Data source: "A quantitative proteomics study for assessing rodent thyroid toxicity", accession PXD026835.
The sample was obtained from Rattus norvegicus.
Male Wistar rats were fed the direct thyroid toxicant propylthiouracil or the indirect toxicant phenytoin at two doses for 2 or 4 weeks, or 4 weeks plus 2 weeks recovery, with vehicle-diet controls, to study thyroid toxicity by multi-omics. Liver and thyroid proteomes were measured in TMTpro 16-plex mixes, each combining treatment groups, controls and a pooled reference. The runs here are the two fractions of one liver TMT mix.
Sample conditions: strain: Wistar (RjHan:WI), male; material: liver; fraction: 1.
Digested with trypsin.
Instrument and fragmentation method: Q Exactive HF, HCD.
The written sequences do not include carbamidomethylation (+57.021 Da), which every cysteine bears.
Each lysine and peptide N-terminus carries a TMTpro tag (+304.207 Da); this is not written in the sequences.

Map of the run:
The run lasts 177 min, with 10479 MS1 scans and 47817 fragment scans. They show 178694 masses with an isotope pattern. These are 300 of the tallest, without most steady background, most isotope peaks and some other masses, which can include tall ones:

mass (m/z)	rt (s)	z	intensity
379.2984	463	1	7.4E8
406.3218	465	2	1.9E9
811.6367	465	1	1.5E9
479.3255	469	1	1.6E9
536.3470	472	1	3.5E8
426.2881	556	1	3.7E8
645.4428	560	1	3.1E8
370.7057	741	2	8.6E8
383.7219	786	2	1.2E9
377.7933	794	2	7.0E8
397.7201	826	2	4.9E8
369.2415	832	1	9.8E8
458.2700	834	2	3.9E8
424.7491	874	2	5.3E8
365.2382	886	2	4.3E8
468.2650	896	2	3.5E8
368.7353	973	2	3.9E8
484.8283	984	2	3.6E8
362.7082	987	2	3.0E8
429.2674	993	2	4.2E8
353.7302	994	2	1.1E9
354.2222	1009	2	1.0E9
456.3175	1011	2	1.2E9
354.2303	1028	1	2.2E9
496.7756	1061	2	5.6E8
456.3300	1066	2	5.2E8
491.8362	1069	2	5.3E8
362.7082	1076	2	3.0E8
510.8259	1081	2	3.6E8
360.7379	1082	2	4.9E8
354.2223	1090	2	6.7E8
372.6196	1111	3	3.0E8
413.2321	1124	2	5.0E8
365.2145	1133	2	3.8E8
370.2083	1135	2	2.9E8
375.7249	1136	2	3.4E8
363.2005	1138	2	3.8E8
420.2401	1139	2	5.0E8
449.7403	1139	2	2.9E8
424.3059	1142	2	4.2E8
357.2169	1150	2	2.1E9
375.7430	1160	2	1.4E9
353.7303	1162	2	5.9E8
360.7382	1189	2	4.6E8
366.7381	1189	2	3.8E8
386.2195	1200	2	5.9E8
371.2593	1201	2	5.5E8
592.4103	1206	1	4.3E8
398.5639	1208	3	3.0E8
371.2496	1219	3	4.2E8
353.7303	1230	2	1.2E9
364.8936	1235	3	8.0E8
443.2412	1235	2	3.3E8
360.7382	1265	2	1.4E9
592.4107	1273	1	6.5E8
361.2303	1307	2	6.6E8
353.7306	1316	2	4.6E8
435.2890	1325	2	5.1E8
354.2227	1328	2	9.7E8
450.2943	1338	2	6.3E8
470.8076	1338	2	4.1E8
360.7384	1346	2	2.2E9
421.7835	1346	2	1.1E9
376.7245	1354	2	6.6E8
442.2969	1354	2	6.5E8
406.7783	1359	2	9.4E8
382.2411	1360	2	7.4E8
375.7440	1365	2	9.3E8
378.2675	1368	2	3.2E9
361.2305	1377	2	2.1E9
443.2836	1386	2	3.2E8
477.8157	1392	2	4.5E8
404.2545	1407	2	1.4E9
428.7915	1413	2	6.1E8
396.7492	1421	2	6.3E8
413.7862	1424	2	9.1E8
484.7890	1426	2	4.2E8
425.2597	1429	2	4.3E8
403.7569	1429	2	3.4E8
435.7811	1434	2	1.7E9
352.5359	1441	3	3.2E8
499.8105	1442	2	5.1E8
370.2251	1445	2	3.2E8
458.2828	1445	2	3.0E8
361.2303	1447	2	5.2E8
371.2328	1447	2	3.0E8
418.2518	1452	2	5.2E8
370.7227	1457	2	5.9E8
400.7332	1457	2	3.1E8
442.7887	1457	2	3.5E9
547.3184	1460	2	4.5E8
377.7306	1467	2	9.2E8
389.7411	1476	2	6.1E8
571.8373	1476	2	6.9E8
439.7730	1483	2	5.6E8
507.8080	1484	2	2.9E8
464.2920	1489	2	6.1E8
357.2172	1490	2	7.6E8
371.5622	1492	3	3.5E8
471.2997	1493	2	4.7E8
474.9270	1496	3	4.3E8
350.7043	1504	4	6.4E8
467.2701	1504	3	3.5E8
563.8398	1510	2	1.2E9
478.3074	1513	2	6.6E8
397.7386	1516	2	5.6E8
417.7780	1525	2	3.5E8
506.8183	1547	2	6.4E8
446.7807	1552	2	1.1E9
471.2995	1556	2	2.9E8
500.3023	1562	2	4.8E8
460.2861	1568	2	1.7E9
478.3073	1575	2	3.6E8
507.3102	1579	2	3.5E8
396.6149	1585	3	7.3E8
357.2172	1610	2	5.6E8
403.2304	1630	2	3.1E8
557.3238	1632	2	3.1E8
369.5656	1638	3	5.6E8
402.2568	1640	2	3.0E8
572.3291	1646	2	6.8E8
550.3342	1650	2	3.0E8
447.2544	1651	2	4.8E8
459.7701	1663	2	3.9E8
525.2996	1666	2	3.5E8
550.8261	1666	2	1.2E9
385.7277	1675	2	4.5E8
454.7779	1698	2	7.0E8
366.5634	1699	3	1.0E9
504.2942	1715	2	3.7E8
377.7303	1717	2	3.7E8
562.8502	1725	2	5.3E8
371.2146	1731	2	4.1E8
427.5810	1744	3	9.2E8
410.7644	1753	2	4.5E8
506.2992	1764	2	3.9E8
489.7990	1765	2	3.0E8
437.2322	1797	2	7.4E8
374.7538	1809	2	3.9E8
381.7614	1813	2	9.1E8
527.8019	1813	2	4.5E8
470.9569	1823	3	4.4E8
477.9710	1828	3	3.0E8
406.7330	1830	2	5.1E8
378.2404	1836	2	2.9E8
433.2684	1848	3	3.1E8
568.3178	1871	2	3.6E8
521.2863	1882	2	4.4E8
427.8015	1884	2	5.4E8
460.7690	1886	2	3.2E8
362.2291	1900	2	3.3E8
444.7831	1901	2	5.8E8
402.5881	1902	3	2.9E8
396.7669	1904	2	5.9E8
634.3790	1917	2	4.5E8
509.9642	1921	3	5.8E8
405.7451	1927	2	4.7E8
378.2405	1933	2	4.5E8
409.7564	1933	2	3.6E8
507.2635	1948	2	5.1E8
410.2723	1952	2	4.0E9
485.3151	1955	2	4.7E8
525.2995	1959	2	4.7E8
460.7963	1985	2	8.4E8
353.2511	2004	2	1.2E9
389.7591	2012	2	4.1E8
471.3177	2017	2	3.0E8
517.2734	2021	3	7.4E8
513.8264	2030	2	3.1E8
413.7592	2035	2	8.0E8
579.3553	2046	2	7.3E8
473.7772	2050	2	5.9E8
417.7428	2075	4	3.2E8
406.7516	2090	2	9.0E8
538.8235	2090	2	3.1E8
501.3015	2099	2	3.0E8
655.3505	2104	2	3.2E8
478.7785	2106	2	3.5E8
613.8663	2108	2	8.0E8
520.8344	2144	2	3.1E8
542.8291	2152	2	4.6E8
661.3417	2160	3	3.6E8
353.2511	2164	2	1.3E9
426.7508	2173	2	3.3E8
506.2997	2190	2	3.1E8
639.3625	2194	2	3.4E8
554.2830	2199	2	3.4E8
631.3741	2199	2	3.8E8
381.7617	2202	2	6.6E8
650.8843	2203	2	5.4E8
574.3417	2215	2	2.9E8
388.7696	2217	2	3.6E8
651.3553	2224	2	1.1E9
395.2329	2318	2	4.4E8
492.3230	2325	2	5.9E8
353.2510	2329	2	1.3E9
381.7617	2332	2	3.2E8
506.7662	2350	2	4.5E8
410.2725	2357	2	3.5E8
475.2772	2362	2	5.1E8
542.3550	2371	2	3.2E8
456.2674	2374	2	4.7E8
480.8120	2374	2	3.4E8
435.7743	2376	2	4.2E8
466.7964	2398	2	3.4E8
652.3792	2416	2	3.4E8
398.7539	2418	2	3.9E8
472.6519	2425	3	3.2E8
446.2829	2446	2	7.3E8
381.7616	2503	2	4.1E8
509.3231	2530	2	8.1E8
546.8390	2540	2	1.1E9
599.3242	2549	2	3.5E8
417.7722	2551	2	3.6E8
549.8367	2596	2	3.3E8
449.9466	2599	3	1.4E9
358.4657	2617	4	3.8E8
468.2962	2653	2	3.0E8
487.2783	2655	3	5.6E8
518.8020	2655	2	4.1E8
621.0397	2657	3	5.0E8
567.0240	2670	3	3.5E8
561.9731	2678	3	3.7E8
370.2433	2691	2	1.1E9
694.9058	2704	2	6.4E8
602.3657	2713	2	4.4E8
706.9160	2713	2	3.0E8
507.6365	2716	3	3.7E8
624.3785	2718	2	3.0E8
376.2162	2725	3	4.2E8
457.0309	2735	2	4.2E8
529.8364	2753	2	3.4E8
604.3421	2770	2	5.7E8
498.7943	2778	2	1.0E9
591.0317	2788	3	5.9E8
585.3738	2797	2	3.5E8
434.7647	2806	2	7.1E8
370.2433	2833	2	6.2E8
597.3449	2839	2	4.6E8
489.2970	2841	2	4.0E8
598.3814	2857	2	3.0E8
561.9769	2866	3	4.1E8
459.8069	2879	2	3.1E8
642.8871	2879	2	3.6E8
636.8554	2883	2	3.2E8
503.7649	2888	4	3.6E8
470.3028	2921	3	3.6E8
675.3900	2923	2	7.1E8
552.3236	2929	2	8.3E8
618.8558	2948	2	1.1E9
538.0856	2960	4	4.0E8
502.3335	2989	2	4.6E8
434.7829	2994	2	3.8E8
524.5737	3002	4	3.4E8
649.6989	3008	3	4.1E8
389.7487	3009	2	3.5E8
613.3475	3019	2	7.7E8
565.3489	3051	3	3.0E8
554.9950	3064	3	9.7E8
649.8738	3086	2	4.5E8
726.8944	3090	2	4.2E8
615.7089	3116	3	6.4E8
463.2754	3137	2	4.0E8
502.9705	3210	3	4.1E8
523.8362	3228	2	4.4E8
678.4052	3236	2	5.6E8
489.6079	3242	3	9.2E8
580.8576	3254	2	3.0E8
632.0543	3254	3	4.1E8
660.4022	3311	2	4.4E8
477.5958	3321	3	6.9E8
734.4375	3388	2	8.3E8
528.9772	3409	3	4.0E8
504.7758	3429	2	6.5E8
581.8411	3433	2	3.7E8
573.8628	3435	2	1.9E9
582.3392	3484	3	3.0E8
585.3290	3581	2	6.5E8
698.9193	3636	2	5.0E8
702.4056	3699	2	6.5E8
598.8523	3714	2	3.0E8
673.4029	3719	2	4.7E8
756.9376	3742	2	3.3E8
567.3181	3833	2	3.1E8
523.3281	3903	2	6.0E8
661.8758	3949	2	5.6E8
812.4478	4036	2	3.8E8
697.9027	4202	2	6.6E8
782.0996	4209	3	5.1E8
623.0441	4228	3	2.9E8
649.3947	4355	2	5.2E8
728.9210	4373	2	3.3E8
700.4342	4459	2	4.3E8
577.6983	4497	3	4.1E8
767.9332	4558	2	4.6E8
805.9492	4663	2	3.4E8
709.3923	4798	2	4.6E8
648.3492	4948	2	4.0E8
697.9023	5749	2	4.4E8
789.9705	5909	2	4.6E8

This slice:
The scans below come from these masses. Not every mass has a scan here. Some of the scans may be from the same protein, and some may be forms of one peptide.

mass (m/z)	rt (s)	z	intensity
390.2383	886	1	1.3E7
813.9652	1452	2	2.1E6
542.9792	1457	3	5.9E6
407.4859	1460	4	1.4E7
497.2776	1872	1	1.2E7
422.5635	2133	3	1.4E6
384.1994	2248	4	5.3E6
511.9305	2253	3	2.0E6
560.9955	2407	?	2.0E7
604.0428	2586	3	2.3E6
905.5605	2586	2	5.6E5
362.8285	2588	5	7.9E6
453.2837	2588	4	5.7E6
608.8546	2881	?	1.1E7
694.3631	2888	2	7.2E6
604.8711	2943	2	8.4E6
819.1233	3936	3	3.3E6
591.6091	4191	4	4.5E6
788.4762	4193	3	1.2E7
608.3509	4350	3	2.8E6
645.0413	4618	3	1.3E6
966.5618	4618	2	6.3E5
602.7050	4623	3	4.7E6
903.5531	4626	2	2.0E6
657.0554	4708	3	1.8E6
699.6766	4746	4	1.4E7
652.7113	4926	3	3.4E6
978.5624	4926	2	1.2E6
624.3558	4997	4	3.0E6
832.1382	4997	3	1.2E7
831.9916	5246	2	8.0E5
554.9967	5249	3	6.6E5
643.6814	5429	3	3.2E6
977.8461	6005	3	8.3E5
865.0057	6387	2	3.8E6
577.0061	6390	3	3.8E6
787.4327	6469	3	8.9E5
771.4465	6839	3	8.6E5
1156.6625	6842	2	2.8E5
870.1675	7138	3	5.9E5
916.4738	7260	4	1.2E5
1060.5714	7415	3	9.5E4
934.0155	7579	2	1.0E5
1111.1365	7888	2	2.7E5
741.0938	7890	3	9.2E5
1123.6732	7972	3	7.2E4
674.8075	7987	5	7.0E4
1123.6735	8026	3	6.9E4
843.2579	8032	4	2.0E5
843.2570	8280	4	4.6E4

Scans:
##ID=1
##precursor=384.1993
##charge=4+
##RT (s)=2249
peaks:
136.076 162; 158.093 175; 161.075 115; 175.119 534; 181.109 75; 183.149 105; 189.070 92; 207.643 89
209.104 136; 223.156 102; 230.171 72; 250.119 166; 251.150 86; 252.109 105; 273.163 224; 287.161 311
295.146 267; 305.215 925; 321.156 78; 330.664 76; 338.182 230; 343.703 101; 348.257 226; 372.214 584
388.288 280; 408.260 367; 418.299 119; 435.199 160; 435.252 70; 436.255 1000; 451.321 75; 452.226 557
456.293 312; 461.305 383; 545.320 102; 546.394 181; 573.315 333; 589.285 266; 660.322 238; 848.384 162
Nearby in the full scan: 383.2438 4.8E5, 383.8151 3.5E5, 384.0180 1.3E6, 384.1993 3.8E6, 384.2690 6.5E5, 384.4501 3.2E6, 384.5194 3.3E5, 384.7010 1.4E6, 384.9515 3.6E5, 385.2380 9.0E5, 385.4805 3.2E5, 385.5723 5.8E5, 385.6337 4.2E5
ID: MHLGMAHNYR
Conf.: 99%
Other contenders: -
Peak annotations: 136.076 imm Y | 158.093 y1-NH3 | 161.075 internal-GM-CO | 175.119 y1 | 181.109 internal-AH-CO | 189.070 internal-GM | 209.104 internal-AH | 223.156 internal-HL-CO | 251.150 internal-HL | 252.109 internal-HN | 287.161 b2++ | 295.146 y4++ | 305.215 whole tag | 330.664 y5++ | 338.182 y2 | 343.703 b3++ | 372.214 b4++ | 408.260 a1 | 435.199 y3-NH3 | 436.255 b1 | 452.226 y3 | 545.320 a2 | 573.315 b2 | 589.285 y4 | 660.322 y5 | 848.384 y7

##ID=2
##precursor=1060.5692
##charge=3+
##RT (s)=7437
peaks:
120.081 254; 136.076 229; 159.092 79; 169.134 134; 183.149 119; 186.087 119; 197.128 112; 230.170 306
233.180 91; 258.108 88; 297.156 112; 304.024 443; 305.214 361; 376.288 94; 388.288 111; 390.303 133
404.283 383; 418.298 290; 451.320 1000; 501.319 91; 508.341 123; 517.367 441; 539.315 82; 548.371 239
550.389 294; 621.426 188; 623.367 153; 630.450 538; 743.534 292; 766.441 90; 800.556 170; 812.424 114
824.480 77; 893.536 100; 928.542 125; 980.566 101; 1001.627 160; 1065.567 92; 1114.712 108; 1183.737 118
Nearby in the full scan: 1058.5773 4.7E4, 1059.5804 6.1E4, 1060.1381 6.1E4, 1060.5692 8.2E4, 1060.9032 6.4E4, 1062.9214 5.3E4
ID: FSWSPVGVLM[+15.9949]NIMQPASYLLN[+0.9840]GK selected as M+2
Conf.: 40%
Other contenders: -
Peak annotations: 120.081 imm F | 136.076 imm Y | 159.092 imm W | 297.156 internal-QPA | 305.214 whole tag | 451.320 y1 | 508.341 y2 | 539.315 b2 | 623.367 y3 | 812.424 b4 | 1065.567 b7

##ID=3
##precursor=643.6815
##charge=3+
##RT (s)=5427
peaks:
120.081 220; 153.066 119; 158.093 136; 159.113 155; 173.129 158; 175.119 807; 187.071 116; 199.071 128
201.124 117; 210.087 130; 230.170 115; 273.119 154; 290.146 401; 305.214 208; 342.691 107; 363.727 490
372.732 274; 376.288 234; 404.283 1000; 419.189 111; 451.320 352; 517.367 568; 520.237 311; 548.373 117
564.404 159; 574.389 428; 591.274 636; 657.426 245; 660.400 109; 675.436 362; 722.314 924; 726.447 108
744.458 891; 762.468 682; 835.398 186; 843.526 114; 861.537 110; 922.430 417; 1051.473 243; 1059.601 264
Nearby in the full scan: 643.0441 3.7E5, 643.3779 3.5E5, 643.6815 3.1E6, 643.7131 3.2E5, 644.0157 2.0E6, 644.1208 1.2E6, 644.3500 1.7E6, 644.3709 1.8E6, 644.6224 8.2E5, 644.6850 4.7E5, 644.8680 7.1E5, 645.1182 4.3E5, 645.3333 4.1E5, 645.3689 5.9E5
ID: none found

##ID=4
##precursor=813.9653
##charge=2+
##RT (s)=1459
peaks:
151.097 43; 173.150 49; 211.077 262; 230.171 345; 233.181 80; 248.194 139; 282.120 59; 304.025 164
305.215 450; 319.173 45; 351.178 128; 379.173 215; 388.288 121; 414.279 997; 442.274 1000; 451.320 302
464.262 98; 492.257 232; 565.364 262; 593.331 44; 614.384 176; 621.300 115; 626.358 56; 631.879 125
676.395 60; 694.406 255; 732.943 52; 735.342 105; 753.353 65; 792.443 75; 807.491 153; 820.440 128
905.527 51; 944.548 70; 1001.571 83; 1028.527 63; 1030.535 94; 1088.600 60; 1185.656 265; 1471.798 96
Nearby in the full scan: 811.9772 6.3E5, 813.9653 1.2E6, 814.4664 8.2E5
ID: HPSGHLENK
Conf.: 99%
Other contenders: -
Peak annotations: 282.120 internal-SGH | 305.215 whole tag | 379.173 internal-PSGH | 414.279 a1 | 442.274 b1 | 451.320 y1 | 464.262 y5-NH3++ | 492.257 internal-PSGHL | 565.364 y2 | 593.331 y8++ | 621.300 internal-PSGHLE | 626.358 b3 | 676.395 y3-H2O | 694.406 y3 | 792.443 a5 | 807.491 y4 | 820.440 b5 | 944.548 y5 | 1001.571 y6 | 1088.600 y7 | 1185.656 y8

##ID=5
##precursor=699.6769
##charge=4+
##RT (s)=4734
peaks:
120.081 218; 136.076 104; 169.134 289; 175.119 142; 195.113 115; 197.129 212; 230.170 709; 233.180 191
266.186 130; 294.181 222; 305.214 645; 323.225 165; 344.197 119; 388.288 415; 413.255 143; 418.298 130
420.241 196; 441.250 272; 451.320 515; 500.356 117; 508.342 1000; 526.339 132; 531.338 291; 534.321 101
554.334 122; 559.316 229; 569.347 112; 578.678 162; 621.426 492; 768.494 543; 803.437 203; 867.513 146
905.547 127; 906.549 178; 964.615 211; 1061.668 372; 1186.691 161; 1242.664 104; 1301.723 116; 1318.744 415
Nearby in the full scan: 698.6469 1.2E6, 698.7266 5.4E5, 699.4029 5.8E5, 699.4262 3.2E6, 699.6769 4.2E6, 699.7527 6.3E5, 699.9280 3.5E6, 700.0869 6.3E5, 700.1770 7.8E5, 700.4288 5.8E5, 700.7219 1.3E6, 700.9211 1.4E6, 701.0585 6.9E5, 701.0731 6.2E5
ID: DRPFPTPVSKPPVFLGK selected as M+1
Conf.: 99%
Other contenders: -
Peak annotations: 120.081 imm F | 169.134 internal-PV-CO | 195.113 internal-PP | 197.129 internal-PV | 294.181 internal-PPV | 305.214 whole tag | 344.197 internal-PVF | 420.241 b1 | 441.250 internal-PPVF | 451.320 y1 | 508.342 y2 | 531.338 y7++ | 554.334 internal-PPVFL | 559.316 b2-NH3 | 578.678 b10+++ | 621.426 y3 | 768.494 y4 | 803.437 b4-NH3 | 867.513 b10++ | 964.615 y6 | 1061.668 y7 | 1301.723 b9

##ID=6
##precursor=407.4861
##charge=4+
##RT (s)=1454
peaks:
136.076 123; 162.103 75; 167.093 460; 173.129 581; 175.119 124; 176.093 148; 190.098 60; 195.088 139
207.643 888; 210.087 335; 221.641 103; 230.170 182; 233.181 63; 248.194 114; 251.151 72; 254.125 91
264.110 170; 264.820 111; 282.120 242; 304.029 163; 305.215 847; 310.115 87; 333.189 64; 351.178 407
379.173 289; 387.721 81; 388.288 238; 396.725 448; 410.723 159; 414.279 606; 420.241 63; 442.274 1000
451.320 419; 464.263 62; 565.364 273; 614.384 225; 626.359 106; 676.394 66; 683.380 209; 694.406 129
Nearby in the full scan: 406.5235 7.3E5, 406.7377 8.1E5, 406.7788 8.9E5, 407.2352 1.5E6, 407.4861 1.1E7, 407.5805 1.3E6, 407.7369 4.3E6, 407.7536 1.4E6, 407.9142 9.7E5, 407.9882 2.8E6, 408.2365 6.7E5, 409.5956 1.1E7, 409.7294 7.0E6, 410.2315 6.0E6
The same neutral mass as scan 4, in a different charge state and at about the same time. Shared peaks include scan 4's b1, b3, y1, y2 and y3.
ID: HPSGHLENK
Conf.: 99%
Other contenders: -
Peak annotations: 221.641 b1++ | 264.110 internal-SGH-H2O | 282.120 internal-SGH | 305.215 whole tag | 333.189 b4-H2O++ | 379.173 internal-PSGH | 410.723 b5++ | 414.279 a1 | 442.274 b1 | 451.320 y1 | 464.263 y5-NH3++ | 565.364 y2 | 626.359 b3 | 676.394 y3-H2O | 683.380 b4 | 694.406 y3

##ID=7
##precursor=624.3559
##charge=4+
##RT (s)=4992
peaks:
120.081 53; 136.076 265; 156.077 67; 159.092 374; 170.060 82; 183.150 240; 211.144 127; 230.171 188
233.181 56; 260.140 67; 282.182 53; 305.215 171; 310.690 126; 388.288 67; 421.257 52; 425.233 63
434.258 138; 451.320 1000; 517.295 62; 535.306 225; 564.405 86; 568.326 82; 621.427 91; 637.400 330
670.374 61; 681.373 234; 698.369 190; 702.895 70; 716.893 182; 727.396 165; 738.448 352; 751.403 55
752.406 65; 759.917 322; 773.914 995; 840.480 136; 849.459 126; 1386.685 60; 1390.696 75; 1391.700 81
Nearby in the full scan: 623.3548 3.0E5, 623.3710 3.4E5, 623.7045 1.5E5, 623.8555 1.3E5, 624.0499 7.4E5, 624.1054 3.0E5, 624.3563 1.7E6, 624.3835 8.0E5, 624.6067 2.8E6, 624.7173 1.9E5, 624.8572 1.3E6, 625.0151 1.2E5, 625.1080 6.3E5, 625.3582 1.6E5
ID: ETYPALRPEANPLTWK
Conf.: 99%
Other contenders: -
Peak annotations: 136.076 imm Y | 159.092 imm W | 183.150 internal-PL-CO | 211.144 internal-PL | 282.182 internal-PAL | 305.215 whole tag | 310.690 y2-NH3++ | 434.258 b1 | 451.320 y1 | 517.295 b2-H2O | 535.306 b2 | 568.326 b7++ | 637.400 y2 | 670.374 a3 | 681.373 b9++ | 698.369 b3 | 716.893 b10++ | 738.448 y3 | 773.914 b11++

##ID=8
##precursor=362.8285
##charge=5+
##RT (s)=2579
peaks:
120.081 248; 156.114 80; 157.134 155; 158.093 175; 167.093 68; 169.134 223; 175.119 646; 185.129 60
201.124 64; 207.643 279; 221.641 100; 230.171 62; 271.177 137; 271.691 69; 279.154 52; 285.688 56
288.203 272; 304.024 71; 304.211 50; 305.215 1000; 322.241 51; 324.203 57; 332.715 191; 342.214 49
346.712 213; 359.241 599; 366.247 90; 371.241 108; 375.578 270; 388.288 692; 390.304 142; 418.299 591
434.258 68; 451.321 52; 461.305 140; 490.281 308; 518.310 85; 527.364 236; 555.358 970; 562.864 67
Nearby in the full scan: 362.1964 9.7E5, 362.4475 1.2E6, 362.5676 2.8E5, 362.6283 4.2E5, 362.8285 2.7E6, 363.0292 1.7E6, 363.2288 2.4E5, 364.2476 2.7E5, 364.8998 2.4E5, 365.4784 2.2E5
ID: LHHKPVMALR
Conf.: 99%
Other contenders: -
Peak annotations: 157.134 internal-AL-CO | 158.093 y1-NH3 | 175.119 y1 | 185.129 internal-AL | 271.177 y2-NH3 | 288.203 y2 | 305.215 whole tag | 342.214 y3-NH3 | 346.712 b3++ | 359.241 y3 | 375.578 b4+++ | 390.304 a1 | 418.299 b1 | 490.281 y4 | 527.364 a2 | 555.358 b2 | 562.864 b4++

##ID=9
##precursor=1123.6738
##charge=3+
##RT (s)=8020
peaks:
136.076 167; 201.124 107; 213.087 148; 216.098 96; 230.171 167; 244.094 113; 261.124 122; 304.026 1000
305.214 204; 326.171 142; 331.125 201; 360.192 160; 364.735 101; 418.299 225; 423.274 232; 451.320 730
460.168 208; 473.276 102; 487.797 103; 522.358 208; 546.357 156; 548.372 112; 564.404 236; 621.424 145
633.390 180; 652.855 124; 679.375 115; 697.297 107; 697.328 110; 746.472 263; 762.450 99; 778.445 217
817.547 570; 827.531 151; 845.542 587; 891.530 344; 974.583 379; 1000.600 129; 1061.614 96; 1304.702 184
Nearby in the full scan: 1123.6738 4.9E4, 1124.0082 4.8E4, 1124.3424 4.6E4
ID: LQSLVESQDLVISLLPYVLHPVVAK
Conf.: 99%
Other contenders: -
Peak annotations: 136.076 imm Y | 201.124 internal-SL | 216.098 internal-QS | 244.094 internal-QD | 261.124 internal-PY | 305.214 whole tag | 331.125 internal-SQD | 360.192 internal-PYV | 418.299 b1 | 451.320 y1 | 460.168 internal-ESQD | 473.276 internal-LPYV | 522.358 y2 | 546.357 b2 | 621.424 y3 | 633.390 b3 | 746.472 b4 | 817.547 y5 | 827.531 b5-H2O | 845.542 b5 | 974.583 b6 | 1061.614 b7 | 1304.702 b9

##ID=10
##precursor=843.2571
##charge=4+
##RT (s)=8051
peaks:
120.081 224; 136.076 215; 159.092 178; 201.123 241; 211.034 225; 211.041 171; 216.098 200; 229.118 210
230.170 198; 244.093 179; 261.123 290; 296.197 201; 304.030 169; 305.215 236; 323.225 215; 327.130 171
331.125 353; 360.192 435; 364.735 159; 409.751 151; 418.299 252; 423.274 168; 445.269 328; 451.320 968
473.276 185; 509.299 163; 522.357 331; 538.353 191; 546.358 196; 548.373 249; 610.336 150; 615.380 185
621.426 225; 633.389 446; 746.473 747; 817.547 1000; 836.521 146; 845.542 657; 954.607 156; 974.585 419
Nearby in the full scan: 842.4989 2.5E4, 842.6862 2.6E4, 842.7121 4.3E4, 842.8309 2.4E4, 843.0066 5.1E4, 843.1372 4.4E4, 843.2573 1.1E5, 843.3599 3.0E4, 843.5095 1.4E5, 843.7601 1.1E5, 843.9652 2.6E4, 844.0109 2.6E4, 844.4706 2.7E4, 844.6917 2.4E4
ID: LQSLVESQDLVISLLPYVLHPVVAK selected as M+1
Conf.: 90%
Other contenders: -
Peak annotations: 136.076 imm Y | 201.123 internal-SL | 216.098 internal-QS | 229.118 internal-VE | 244.093 internal-QD | 261.123 internal-PY | 296.197 internal-PVV | 305.215 whole tag | 331.125 internal-SQD | 360.192 internal-PYV | 418.299 b1 | 451.320 y1 | 473.276 internal-LPYV | 522.357 y2 | 546.358 b2 | 610.336 internal-PYVLH | 615.380 b3-H2O | 621.426 y3 | 633.389 b3 | 746.473 b4 | 817.547 y5 | 845.542 b5 | 954.607 y6 | 974.585 b6

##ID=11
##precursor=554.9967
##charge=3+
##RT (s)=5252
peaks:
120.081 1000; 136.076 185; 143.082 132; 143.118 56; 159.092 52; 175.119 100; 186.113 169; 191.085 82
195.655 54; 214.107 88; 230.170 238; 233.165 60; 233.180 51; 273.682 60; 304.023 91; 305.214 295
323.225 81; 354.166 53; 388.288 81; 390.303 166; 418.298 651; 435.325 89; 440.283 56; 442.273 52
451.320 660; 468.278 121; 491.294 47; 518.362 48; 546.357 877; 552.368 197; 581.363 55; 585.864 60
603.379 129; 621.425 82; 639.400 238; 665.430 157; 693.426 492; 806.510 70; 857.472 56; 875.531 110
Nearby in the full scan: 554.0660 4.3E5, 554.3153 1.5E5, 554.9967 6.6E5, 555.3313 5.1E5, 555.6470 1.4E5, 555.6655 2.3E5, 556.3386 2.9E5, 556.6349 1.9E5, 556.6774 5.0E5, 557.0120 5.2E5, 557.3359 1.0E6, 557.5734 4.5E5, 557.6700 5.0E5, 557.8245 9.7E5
ID: IQFLSMSTK
Conf.: 99%
Other contenders: -
Peak annotations: 120.081 imm F | 305.214 whole tag | 390.303 a1 | 418.298 b1 | 451.320 y1 | 518.362 a2 | 546.357 b2 | 552.368 y2 | 639.400 y3 | 665.430 a3 | 693.426 b3 | 806.510 b4 | 857.472 y5 | 875.531 b5-H2O

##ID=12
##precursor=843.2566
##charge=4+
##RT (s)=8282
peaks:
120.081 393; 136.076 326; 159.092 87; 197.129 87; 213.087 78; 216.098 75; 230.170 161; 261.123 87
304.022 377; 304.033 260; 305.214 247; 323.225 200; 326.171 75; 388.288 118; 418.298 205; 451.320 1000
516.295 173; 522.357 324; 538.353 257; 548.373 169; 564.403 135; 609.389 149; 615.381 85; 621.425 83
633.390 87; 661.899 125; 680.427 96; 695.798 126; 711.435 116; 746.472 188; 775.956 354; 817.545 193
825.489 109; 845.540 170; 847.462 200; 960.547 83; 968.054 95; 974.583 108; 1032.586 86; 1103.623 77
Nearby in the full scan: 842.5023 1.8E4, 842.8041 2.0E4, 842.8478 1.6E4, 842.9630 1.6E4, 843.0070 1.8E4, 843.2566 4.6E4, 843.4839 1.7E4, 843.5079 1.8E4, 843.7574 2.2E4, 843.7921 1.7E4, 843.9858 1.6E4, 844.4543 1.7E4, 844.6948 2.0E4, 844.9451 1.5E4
ID: LQSLVESQDLVISLLPYVLHPVVAK selected as M+1
Conf.: 90%
Other contenders: -
Peak annotations: 136.076 imm Y | 305.214 whole tag | 418.298 b1 | 451.320 y1 | 522.357 y2 | 615.381 b3-H2O | 621.425 y3 | 633.390 b3 | 746.472 b4 | 817.545 y5 | 845.540 b5 | 974.583 b6

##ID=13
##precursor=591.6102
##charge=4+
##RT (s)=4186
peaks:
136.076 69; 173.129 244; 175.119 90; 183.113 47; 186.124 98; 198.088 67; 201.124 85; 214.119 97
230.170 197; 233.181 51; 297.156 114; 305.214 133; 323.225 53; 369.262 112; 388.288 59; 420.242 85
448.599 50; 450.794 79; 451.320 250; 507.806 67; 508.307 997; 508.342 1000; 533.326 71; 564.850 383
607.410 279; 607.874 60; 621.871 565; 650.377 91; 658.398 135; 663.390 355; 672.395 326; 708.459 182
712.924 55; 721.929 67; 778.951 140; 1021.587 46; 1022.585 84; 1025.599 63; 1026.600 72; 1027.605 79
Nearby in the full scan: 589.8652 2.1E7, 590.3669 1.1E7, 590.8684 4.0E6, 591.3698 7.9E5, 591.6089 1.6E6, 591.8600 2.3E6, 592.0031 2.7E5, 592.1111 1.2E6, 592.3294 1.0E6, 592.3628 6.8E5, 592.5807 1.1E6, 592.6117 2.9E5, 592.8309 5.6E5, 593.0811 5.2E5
ID: KYDINTVNVTVGK
Conf.: 99%
Other contenders: -
Peak annotations: 136.076 imm Y | 173.129 internal-TV-CO | 183.113 internal-TV-H2O | 186.124 internal-VN-CO | 201.124 internal-TV | 214.119 internal-VN | 305.214 whole tag | 369.262 b1++ | 450.794 b2++ | 451.320 y1 | 508.307 b3++ | 508.342 y2 | 564.850 b4++ | 607.410 y3 | 621.871 b5++ | 663.390 b6-H2O++ | 672.395 b6++ | 708.459 y4 | 712.924 b7-H2O++ | 721.929 b7++ | 778.951 b8++

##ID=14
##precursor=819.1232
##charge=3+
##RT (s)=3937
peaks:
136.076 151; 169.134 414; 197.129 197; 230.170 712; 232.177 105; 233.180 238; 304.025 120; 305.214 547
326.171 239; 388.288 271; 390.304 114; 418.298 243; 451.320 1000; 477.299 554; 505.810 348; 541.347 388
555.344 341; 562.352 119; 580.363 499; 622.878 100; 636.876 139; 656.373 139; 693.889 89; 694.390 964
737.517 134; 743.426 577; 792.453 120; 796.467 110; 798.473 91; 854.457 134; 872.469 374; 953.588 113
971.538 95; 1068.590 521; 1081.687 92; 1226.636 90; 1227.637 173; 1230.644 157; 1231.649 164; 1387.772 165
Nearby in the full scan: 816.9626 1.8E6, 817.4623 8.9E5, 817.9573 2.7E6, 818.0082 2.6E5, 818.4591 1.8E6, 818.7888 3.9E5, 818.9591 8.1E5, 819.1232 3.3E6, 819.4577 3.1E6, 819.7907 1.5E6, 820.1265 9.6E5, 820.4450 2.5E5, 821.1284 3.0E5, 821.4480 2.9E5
ID: KTDGVYDPVEYEK
Conf.: 99%
Other contenders: -
Peak annotations: 136.076 imm Y | 169.134 internal-PV-CO | 197.129 internal-PV | 305.214 whole tag | 326.171 internal-PVE | 451.320 y1 | 477.299 b3++ | 505.810 b4++ | 555.344 b5++ | 562.352 y2-H2O | 580.363 y2 | 636.876 b6++ | 694.390 b7++ | 737.517 b1 | 743.426 y3 | 792.453 b9++ | 854.457 y4-H2O | 872.469 y4 | 953.588 b3 | 971.538 y5 | 1068.590 y6 | 1387.772 b7

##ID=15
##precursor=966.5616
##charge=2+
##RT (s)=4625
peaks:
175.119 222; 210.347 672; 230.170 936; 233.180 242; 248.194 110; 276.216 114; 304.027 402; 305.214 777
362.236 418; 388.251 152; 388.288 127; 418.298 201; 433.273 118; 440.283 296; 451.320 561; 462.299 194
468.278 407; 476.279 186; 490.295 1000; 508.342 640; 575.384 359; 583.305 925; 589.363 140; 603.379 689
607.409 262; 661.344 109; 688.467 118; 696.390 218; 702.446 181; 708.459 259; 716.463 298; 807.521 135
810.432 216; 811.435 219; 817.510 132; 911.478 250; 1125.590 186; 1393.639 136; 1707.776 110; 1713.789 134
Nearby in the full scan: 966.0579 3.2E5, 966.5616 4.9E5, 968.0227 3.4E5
ID: YDINTVNVTVGK selected as M+1
Conf.: 98%
Other contenders: -
Peak annotations: 305.214 whole tag | 440.283 a1 | 451.320 y1 | 468.278 b1 | 508.342 y2 | 583.305 b2 | 607.409 y3 | 696.390 b3 | 708.459 y4 | 807.521 y5 | 810.432 b4 | 811.435 b4 13C | 911.478 b5

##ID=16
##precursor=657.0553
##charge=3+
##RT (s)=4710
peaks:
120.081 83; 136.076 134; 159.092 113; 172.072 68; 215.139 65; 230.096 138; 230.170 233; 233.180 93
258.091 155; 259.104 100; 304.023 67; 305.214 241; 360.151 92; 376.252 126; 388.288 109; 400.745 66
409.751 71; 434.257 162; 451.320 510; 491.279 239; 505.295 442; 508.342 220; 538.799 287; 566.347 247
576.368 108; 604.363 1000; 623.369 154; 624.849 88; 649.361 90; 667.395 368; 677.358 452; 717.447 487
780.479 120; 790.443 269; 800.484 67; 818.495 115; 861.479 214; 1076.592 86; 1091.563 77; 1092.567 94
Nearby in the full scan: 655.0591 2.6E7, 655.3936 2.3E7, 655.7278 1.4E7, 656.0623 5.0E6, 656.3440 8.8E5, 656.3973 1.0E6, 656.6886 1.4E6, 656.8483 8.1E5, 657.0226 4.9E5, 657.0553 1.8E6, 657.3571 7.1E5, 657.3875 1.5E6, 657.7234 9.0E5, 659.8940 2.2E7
ID: EAVITSNGLLTDK
Conf.: 99%
Other contenders: -
Peak annotations: 172.072 internal-NG | 215.139 internal-IT | 259.104 internal-SNG | 305.214 whole tag | 360.151 internal-TSNG | 434.257 b1 | 451.320 y1 | 505.295 b2 | 566.347 y2 | 576.368 a3 | 604.363 b3 | 667.395 y3 | 717.447 b4 | 780.479 y4 | 800.484 b5-H2O | 818.495 b5 | 1076.592 b8
Further peaks fit a co-eluting peptide: GEWLAVPCQDGK, charge 3, m/z 656.69; its peaks: 491.279 b2 | 508.342 y2 | 623.369 y3 | 677.358 b3 | 790.443 b4 | 861.479 b5

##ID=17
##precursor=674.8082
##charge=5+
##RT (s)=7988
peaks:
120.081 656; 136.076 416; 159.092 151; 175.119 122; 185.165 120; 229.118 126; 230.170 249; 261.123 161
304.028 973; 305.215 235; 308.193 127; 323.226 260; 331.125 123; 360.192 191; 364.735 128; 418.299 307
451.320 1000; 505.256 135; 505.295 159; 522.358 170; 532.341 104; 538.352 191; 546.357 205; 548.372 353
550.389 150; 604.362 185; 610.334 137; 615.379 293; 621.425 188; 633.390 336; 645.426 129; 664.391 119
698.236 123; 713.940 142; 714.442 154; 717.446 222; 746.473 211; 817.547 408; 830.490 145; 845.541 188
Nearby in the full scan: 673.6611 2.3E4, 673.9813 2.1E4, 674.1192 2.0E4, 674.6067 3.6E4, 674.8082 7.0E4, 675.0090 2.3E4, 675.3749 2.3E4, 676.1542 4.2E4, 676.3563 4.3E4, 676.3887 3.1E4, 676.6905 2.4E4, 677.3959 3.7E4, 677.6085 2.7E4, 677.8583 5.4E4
ID: LQSLVESQDLVISLLPYVLHPVVAK selected as M+1
Conf.: 90%
Other contenders: -
Peak annotations: 136.076 imm Y | 305.215 whole tag | 331.125 internal-SQD | 360.192 internal-PYV | 418.299 b1 | 451.320 y1 | 522.358 y2 | 546.357 b2 | 610.334 internal-PYVLH | 615.379 b3-H2O | 621.425 y3 | 633.390 b3 | 713.940 y10++ | 714.442 y10++ 13C | 746.473 b4 | 817.547 y5 | 845.541 b5

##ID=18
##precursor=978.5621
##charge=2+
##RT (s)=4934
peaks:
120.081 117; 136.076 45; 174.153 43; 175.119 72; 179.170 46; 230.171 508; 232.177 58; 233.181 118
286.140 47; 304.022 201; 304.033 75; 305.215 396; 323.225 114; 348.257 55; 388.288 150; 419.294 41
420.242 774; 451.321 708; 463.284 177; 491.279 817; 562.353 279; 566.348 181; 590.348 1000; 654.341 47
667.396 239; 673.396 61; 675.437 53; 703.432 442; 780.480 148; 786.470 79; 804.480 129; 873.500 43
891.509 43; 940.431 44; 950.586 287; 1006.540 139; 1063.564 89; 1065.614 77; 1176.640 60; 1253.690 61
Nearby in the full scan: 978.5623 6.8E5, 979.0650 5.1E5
ID: DAVITSN[+0.9840]GLLTDK
Conf.: 99%
Other contenders: -
Peak annotations: 286.140 internal-N[+0.9840]GL | 305.215 whole tag | 420.242 b1 | 451.321 y1 | 463.284 a2 | 491.279 b2 | 562.353 a3 | 566.348 y2 | 590.348 b3 | 667.396 y3 | 675.437 a4 | 703.432 b4 | 780.480 y4 | 786.470 b5-H2O | 804.480 b5 | 873.500 b6-H2O | 891.509 b6 | 950.586 y6 | 1006.540 b7 | 1063.564 b8 | 1065.614 y7 | 1176.640 b9 | 1253.690 y9

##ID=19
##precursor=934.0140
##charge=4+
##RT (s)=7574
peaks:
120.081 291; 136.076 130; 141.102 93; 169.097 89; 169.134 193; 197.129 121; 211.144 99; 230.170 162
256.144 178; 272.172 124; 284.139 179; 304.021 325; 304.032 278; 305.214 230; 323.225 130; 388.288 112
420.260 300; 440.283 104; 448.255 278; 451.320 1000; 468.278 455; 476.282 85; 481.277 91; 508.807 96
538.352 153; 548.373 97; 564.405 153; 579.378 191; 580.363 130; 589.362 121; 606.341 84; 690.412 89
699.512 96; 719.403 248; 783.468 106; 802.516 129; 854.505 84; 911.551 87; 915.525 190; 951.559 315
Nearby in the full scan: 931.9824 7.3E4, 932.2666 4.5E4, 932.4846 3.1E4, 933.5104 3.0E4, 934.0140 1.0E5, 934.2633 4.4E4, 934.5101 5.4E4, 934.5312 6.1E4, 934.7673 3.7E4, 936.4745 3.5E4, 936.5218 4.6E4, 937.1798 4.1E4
ID: YPPGPVPWPVLGNLLQIDFQNMPAGFQK selected as M+1
Conf.: 90%
Other contenders: -
Peak annotations: 120.081 imm F | 136.076 imm Y | 141.102 internal-PA-CO | 169.097 internal-PA | 169.134 internal-PV-CO | 197.129 internal-PV | 256.144 internal-PW-CO | 284.139 internal-PW | 305.214 whole tag | 440.283 a1 | 448.255 internal-PPGPV | 451.320 y1 | 468.278 b1 | 476.282 y6++ | 481.277 internal-PVLGN | 579.378 y2 | 719.403 b4 | 783.468 y4 | 854.505 y5 | 915.525 b6 | 951.559 y6

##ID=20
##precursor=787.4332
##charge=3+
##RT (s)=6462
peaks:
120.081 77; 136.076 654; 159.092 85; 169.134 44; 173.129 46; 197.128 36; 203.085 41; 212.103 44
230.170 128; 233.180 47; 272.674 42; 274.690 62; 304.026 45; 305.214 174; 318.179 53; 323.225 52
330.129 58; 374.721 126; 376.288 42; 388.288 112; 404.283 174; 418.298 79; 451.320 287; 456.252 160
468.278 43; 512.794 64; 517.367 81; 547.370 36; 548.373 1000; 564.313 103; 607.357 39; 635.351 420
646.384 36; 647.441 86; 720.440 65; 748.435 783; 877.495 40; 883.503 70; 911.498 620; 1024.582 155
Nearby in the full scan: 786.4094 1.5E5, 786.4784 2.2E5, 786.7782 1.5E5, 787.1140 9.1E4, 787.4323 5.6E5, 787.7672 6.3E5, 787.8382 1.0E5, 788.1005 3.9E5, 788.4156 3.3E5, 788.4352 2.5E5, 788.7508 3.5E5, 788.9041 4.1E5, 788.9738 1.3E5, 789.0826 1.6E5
ID: VCALYIMAGTVDDVPK
Conf.: 99%
Other contenders: -
Peak annotations: 136.076 imm Y | 169.134 internal-VP-CO | 197.128 internal-VP | 203.085 internal-MA | 274.690 y2++ | 305.214 whole tag | 330.129 internal-VDD | 376.288 a1 | 404.283 b1 | 451.320 y1 | 548.373 y2 | 564.313 b2 | 607.357 a3 | 635.351 b3 | 647.441 y3 | 720.440 a4 | 748.435 b4 | 877.495 y5 | 883.503 a5 | 911.498 b5 | 1024.582 b6

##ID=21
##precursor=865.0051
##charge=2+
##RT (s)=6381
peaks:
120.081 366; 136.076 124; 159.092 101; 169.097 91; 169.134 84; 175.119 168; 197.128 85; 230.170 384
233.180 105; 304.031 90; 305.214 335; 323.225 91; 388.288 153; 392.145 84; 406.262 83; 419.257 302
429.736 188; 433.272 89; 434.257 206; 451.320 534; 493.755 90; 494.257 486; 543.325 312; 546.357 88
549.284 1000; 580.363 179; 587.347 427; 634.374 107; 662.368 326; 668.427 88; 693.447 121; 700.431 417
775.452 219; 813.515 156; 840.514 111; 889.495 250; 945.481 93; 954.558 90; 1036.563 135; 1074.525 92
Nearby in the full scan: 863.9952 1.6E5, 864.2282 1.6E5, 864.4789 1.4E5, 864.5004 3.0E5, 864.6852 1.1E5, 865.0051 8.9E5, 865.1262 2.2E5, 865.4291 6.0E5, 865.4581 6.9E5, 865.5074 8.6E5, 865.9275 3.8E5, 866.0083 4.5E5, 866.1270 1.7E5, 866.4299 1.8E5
ID: EDILNFLEK
Conf.: 99%
Other contenders: -
Peak annotations: 120.081 imm F | 305.214 whole tag | 406.262 a1 | 434.257 b1 | 451.320 y1 | 549.284 b2 | 580.363 y2 | 634.374 a3 | 662.368 b3 | 693.447 y3 | 775.452 b4 | 840.514 y4 | 889.495 b5 | 954.558 y5 | 1036.563 b6

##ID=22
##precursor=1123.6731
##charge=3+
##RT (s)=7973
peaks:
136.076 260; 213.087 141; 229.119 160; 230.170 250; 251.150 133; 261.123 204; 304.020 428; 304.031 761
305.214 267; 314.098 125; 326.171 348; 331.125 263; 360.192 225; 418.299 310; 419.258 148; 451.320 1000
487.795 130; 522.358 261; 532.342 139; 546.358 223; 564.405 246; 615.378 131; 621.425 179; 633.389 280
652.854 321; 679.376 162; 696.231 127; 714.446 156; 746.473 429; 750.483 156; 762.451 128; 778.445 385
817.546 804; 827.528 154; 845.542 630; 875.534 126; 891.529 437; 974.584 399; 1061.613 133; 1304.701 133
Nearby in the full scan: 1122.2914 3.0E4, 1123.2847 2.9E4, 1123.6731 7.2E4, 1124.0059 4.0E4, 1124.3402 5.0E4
Same precursor as scan 9. Recurring here: scan 9's b5, b6, b7, b9, y1, y2, y3 and y5.
ID: LQSLVESQDLVISLLPYVLHPVVAK
Conf.: 99%
Other contenders: -
Peak annotations: 136.076 imm Y | 229.119 internal-VE | 251.150 internal-LH | 261.123 internal-PY | 305.214 whole tag | 331.125 internal-SQD | 360.192 internal-PYV | 418.299 b1 | 451.320 y1 | 522.358 y2 | 546.358 b2 | 615.378 b3-H2O | 621.425 y3 | 633.389 b3 | 746.473 b4 | 817.546 y5 | 827.528 b5-H2O | 845.542 b5 | 974.584 b6 | 1061.613 b7 | 1304.701 b9

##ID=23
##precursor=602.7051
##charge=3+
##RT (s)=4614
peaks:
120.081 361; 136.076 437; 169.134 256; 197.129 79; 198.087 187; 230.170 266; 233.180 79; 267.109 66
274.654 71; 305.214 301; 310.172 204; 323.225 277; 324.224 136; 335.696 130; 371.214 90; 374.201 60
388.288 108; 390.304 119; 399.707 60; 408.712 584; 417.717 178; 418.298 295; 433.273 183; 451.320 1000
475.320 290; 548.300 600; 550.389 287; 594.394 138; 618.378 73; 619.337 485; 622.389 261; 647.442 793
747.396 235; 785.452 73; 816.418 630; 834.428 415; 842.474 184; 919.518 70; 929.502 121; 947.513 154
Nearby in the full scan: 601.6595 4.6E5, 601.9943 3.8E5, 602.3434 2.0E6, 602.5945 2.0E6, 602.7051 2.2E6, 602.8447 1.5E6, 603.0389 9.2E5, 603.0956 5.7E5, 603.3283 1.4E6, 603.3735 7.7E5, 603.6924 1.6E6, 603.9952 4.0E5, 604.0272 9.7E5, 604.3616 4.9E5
ID: QDAQSLLVPVK
Conf.: 99%
Other contenders: -
Peak annotations: 169.134 internal-VP-CO | 197.129 internal-VP | 305.214 whole tag | 324.224 y3++ | 433.273 b1 | 451.320 y1 | 548.300 b2 | 550.389 y2 | 594.394 y8++ | 619.337 b3 | 647.442 y3 | 747.396 b4 | 816.418 b5-H2O | 834.428 b5 | 919.518 a6 | 929.502 b6-H2O | 947.513 b6

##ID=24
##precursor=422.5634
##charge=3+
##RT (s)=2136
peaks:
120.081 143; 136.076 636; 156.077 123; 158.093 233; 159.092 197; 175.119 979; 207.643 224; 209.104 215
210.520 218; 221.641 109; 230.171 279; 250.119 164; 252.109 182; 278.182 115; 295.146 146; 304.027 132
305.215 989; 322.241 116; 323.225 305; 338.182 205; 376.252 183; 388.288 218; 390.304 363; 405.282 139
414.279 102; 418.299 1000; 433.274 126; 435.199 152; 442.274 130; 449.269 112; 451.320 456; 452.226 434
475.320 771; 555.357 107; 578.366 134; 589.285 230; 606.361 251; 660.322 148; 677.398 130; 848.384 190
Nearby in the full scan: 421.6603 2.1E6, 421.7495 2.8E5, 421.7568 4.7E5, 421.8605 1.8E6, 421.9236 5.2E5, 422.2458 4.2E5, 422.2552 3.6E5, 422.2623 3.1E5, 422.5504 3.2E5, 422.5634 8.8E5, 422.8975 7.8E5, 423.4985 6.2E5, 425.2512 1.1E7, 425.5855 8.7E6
Against scan 1, the neutral mass is about 268.10 Da lighter. Recurring here: scan 1's y1, y2, y3, y4, y4++, y5 and y7.
ID: LGMAHNYR
Conf.: 99%
Other contenders: -
Peak annotations: 136.076 imm Y | 158.093 y1-NH3 | 175.119 y1 | 209.104 internal-AH | 252.109 internal-HN | 295.146 y4++ | 305.215 whole tag | 338.182 y2 | 390.304 a1 | 418.299 b1 | 435.199 y3-NH3 | 452.226 y3 | 475.320 b2 | 578.366 a3 | 589.285 y4 | 606.361 b3 | 660.322 y5 | 677.398 b4 | 848.384 y7

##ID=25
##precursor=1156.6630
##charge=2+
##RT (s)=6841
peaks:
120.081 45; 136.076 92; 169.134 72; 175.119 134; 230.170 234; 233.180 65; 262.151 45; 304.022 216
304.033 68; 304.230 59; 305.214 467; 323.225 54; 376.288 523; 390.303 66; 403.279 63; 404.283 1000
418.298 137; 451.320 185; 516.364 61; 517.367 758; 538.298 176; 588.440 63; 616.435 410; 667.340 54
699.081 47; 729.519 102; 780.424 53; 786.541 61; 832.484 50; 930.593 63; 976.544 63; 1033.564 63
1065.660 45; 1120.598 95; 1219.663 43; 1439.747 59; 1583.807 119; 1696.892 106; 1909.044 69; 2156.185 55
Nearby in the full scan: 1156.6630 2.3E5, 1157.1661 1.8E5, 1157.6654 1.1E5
ID: VLVLGSGYVSGPVLEYLSR
Conf.: 99%
Other contenders: -
Peak annotations: 136.076 imm Y | 175.119 y1 | 262.151 y2 | 305.214 whole tag | 376.288 a1 | 404.283 b1 | 517.367 b2 | 538.298 y4 | 588.440 a3 | 616.435 b3 | 667.340 y5 | 729.519 b4 | 780.424 y6 | 786.541 b5 | 930.593 b7 | 976.544 y8 | 1033.564 y9 | 1120.598 y10 | 1219.663 y11 | 1439.747 y13 | 1583.807 y15 | 1696.892 y16 | 1909.044 y18

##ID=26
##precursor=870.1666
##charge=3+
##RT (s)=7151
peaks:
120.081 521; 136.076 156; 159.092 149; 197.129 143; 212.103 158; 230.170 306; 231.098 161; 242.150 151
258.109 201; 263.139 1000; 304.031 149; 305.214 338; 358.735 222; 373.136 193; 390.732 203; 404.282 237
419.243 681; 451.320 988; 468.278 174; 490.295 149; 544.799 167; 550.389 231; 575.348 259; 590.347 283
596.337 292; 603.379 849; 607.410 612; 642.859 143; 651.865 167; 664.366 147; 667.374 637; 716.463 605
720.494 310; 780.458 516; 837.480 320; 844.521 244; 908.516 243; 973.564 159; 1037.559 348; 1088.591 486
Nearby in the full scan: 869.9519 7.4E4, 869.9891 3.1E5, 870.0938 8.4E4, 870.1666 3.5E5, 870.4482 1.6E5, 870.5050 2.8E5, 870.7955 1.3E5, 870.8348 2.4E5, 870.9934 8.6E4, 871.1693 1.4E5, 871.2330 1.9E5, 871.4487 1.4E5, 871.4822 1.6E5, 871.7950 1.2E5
ID: AGGILQEDITEACLILGVK
Conf.: 99%
Other contenders: -
Peak annotations: 305.214 whole tag | 373.136 internal-QED | 451.320 y1 | 490.295 b3 | 550.389 y2 | 603.379 b4 | 607.410 y3 | 716.463 b5 | 720.494 y4 | 844.521 b6 | 973.564 b7 | 1088.591 b8

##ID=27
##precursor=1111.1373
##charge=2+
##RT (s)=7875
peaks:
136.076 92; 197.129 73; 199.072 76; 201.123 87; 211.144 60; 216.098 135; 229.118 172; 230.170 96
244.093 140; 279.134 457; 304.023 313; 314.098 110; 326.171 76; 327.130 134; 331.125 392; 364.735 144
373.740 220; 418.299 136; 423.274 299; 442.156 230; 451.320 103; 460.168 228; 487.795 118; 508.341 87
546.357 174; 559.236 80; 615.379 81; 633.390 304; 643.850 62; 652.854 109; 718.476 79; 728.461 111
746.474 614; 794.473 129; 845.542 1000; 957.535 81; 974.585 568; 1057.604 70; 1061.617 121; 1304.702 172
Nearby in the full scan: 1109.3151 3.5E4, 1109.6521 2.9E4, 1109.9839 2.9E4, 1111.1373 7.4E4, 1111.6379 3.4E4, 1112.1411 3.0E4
Compared with scan 22, the neutral mass is about 1147.74 Da lighter. Recurring here: scan 22's b1, b2, b3, b4, b5, b6, b7 and b9.
ID: LQSLVESQDLVISLLPY
Conf.: 99%
Other contenders: -
Peak annotations: 136.076 imm Y | 201.123 internal-SL | 211.144 internal-LP | 216.098 internal-QS | 229.118 internal-VE | 244.093 internal-QD | 279.134 y2 | 331.125 internal-SQD | 418.299 b1 | 460.168 internal-ESQD | 546.357 b2 | 615.379 b3-H2O | 633.390 b3 | 718.476 a4 | 728.461 b4-H2O | 746.474 b4 | 845.542 b5 | 974.585 b6 | 1061.617 b7 | 1304.702 b9

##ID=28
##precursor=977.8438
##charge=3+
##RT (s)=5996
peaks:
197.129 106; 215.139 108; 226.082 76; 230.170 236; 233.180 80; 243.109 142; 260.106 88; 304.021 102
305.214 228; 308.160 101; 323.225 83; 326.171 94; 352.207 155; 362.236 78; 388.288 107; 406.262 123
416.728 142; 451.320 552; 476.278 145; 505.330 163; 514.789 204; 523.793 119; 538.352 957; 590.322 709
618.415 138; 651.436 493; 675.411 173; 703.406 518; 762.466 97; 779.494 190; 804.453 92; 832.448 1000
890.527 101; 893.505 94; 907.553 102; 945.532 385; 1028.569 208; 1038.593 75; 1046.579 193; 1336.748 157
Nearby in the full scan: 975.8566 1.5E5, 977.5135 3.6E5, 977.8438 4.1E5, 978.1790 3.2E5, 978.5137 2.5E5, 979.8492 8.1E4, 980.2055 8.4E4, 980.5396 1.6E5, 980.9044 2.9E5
ID: GNNIEITLGSDMTNQMQQLSK selected as M+1
Conf.: 70%
Other contenders: GNNIEITLGSDMTN[+0.9840]QMQQLSK (confidence 25%); GNNIEITLGSDMTNQ[+0.9840]MQQLSK (confidence 5%)
The extra dalton could be deamidation or an isotope peak.
Peak annotations (first sequence): 197.129 internal-IT-H2O | 215.139 internal-IT | 243.109 internal-NQ | 260.106 internal-QM | 305.214 whole tag | 362.236 b1 | 451.320 y1 | 476.278 b2 | 538.352 y2 | 590.322 b3 | 651.436 y3 | 675.411 a4 | 703.406 b4 | 762.466 y4-NH3 | 779.494 y4 | 804.453 a5 | 832.448 b5 | 890.527 y5-NH3 | 907.553 y5 | 945.532 b6 | 1028.569 b7-H2O | 1038.593 y6 | 1046.579 b7

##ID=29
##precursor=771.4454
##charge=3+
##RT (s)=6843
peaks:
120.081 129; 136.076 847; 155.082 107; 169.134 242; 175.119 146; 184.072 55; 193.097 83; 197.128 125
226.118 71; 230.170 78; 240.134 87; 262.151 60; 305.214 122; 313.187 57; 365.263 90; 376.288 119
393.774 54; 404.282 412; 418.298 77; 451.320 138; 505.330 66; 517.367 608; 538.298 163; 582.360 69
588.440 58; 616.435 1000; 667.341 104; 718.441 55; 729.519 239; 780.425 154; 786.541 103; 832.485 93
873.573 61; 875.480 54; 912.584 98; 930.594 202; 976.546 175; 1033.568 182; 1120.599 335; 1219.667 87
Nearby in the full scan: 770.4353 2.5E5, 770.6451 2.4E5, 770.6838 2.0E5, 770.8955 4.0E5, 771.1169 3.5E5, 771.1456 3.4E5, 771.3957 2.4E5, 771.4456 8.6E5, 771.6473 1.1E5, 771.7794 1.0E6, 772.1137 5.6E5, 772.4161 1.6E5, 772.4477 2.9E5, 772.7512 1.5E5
Same neutral mass as scan 25, at another charge and at about the same time. Recurring here: scan 25's y2, y4, y5, y6, y8, y9, y10 and y11.
ID: VLVLGSGYVSGPVLEYLSR
Conf.: 99%
Other contenders: -
Peak annotations: 136.076 imm Y | 155.082 internal-GP | 169.134 internal-PV-CO | 175.119 y1 | 197.128 internal-PV | 262.151 y2 | 305.214 whole tag | 376.288 a1 | 404.282 b1 | 517.367 b2 | 538.298 y4 | 588.440 a3 | 616.435 b3 | 667.341 y5 | 729.519 b4 | 780.425 y6 | 786.541 b5 | 873.573 b6 | 912.584 b7-H2O | 930.594 b7 | 976.546 y8 | 1033.568 y9 | 1120.599 y10 | 1219.667 y11

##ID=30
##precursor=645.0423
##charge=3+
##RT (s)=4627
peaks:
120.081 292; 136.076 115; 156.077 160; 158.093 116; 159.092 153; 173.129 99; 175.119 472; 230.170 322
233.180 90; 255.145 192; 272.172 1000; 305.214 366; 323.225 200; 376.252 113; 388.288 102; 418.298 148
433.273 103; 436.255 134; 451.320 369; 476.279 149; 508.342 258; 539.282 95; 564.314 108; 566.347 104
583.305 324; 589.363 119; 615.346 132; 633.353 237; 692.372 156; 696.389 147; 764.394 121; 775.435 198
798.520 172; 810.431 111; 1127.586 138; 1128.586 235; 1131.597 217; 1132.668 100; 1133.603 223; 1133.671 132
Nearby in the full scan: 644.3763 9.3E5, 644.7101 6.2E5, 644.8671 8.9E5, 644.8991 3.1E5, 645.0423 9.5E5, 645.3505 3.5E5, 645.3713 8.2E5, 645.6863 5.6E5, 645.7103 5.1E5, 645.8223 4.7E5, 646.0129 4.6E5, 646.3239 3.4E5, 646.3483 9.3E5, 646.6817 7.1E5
ID: YDINTVNVTVGK selected as M+2
Conf.: 70%
Other contenders: -
Peak annotations: 136.076 imm Y | 305.214 whole tag | 451.320 y1 | 508.342 y2 | 583.305 b2 | 696.389 b3 | 810.431 b4

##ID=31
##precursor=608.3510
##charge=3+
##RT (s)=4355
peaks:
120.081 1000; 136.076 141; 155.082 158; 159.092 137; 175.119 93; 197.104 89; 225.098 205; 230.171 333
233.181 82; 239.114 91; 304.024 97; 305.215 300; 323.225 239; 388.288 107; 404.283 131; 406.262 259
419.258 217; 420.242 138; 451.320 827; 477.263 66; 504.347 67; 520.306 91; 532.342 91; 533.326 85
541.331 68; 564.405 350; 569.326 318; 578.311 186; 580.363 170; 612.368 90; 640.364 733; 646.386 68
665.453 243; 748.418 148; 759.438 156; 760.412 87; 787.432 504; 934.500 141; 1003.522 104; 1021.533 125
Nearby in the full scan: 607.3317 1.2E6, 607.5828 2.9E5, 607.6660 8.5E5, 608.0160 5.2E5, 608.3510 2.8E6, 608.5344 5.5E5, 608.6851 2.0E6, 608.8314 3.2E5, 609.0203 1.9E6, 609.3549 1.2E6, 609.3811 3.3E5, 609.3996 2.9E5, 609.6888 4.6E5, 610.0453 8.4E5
ID: TYAFFSHTIK
Conf.: 99%
Other contenders: -
Peak annotations: 120.081 imm F | 136.076 imm Y | 197.104 internal-SH-CO | 225.098 internal-SH | 239.114 internal-HT | 305.215 whole tag | 406.262 b1 | 451.320 y1 | 541.331 a2 | 564.405 y2 | 569.326 b2 | 612.368 a3 | 640.364 b3 | 665.453 y3 | 759.438 a4 | 787.432 b4 | 934.500 b5 | 1003.522 b6-H2O | 1021.533 b6

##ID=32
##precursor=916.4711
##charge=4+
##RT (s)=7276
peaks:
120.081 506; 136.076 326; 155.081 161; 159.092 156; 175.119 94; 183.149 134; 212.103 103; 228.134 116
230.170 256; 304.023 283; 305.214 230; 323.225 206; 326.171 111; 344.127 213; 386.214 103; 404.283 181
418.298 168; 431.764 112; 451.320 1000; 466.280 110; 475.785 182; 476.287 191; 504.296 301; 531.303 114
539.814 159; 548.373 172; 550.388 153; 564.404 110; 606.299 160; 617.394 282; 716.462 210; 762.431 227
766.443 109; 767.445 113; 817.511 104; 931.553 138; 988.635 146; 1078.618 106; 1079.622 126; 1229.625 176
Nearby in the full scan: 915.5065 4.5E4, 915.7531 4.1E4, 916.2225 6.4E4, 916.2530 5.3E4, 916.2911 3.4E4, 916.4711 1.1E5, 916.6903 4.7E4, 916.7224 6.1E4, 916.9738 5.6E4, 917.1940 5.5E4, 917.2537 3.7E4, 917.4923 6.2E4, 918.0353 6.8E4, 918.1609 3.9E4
ID: VVNVTGGVSFLN[+0.9840]SVTPMDYFPGLNLEGYPNR selected as M+1
Conf.: 80%
Other contenders: VVNVTGGVSFLNSVTPMDYFPGLNLEGYPNR selected as M+2 (confidence 10%)
The extra dalton could be deamidation or an isotope peak.
Peak annotations (first sequence): 120.081 imm F | 136.076 imm Y | 175.119 y1 | 305.214 whole tag | 344.127 internal-PMD | 386.214 y3 | 404.283 b1 | 606.299 y5 | 617.394 b3 | 716.462 b4 | 817.511 b5 | 931.553 b7 | 1229.625 y11

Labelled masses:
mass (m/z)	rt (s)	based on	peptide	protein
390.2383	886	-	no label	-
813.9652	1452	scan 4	HPSGHLENK	Aass
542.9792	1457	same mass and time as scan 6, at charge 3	HPSGHLENK	Aass
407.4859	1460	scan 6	HPSGHLENK	Aass
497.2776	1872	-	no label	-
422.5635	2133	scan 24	LGMAHNYR	Aass
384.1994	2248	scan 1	MHLGMAHNYR	Aass
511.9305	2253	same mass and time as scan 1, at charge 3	MHLGMAHNYR	Aass
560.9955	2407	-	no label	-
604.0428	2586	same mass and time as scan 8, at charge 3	LHHKPVMALR	Aass
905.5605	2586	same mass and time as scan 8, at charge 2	LHHKPVMALR	Aass
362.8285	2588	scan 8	LHHKPVMALR	Aass
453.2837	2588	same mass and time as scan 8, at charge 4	LHHKPVMALR	Aass
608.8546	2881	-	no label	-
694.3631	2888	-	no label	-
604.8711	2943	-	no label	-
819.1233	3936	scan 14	KTDGVYDPVEYEK	Aass
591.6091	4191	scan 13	KYDINTVNVTVGK	Aass
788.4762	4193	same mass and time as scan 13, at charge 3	KYDINTVNVTVGK	Aass
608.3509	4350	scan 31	TYAFFSHTIK	Aass
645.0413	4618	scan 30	YDINTVNVTVGK selected as M+2 (uncertain)	Aass, if the peptide is right
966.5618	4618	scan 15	YDINTVNVTVGK selected as M+1	Aass
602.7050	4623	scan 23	QDAQSLLVPVK	Aass
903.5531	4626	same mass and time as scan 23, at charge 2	QDAQSLLVPVK	Aass
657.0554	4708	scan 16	EAVITSNGLLTDK	a variant or close relative of Aass
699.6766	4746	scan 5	DRPFPTPVSKPPVFLGK selected as M+1	Dbt
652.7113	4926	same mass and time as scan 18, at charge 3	DAVITSN[+0.9840]GLLTDK	Aass
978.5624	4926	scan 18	DAVITSN[+0.9840]GLLTDK	Aass
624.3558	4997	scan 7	ETYPALRPEANPLTWK	Aass
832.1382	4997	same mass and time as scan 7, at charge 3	ETYPALRPEANPLTWK	Aass
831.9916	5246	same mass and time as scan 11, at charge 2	IQFLSMSTK	Aass
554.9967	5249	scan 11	IQFLSMSTK	Aass
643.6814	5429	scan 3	no label	-
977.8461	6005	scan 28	GNNIEITLGSDMTNQMQQLSK selected as M+1 (uncertain)	Aass
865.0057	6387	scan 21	EDILNFLEK	Dbt
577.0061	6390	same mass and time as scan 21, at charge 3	EDILNFLEK	Dbt
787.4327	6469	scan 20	VCALYIMAGTVDDVPK	Mlec
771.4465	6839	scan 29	VLVLGSGYVSGPVLEYLSR	Aass
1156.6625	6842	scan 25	VLVLGSGYVSGPVLEYLSR	Aass
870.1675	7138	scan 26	AGGILQEDITEACLILGVK	Aass
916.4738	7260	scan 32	VVNVTGGVSFLN[+0.9840]SVTPMDYFPGLNLEGYPNR selected as M+1 (uncertain)	Aass
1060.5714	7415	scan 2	FSWSPVGVLM[+15.9949]NIMQPASYLLN[+0.9840]GK selected as M+2 (only a guess)	Aass, if the peptide is right
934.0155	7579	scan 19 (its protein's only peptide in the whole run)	YPPGPVPWPVLGNLLQIDFQNMPAGFQK selected as M+1	Cyp2d4 (rests on one peptide)
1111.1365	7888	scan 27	LQSLVESQDLVISLLPY	Aass
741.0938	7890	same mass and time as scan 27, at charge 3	LQSLVESQDLVISLLPY	Aass
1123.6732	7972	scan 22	LQSLVESQDLVISLLPYVLHPVVAK	Aass
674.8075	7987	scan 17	LQSLVESQDLVISLLPYVLHPVVAK selected as M+1	Aass
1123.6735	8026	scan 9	LQSLVESQDLVISLLPYVLHPVVAK	Aass
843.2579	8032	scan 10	LQSLVESQDLVISLLPYVLHPVVAK selected as M+1	Aass
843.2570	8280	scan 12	LQSLVESQDLVISLLPYVLHPVVAK selected as M+1	Aass

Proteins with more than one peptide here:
- Scans 1, 4, 6, 7, 8, 9, 10, 11, 12, 13, 14, 15, 16, 17, 18, 22, 23, 24, 25, 26, 27, 28, 29, 31 and 32: 19 peptides of Alpha-aminoadipic semialdehyde synthase, mitochondrial (Aass, A2VCW9) or of its close relatives. Scans 2 and 30 may belong here too.
- Scans 5 and 21: 2 peptides of Dihydrolipoamide acetyltransferase component of pyruvate dehydrogenase complex (Dbt, F7EMY8). These scans cover residues 203-211 and 234-250 of its 482 residues.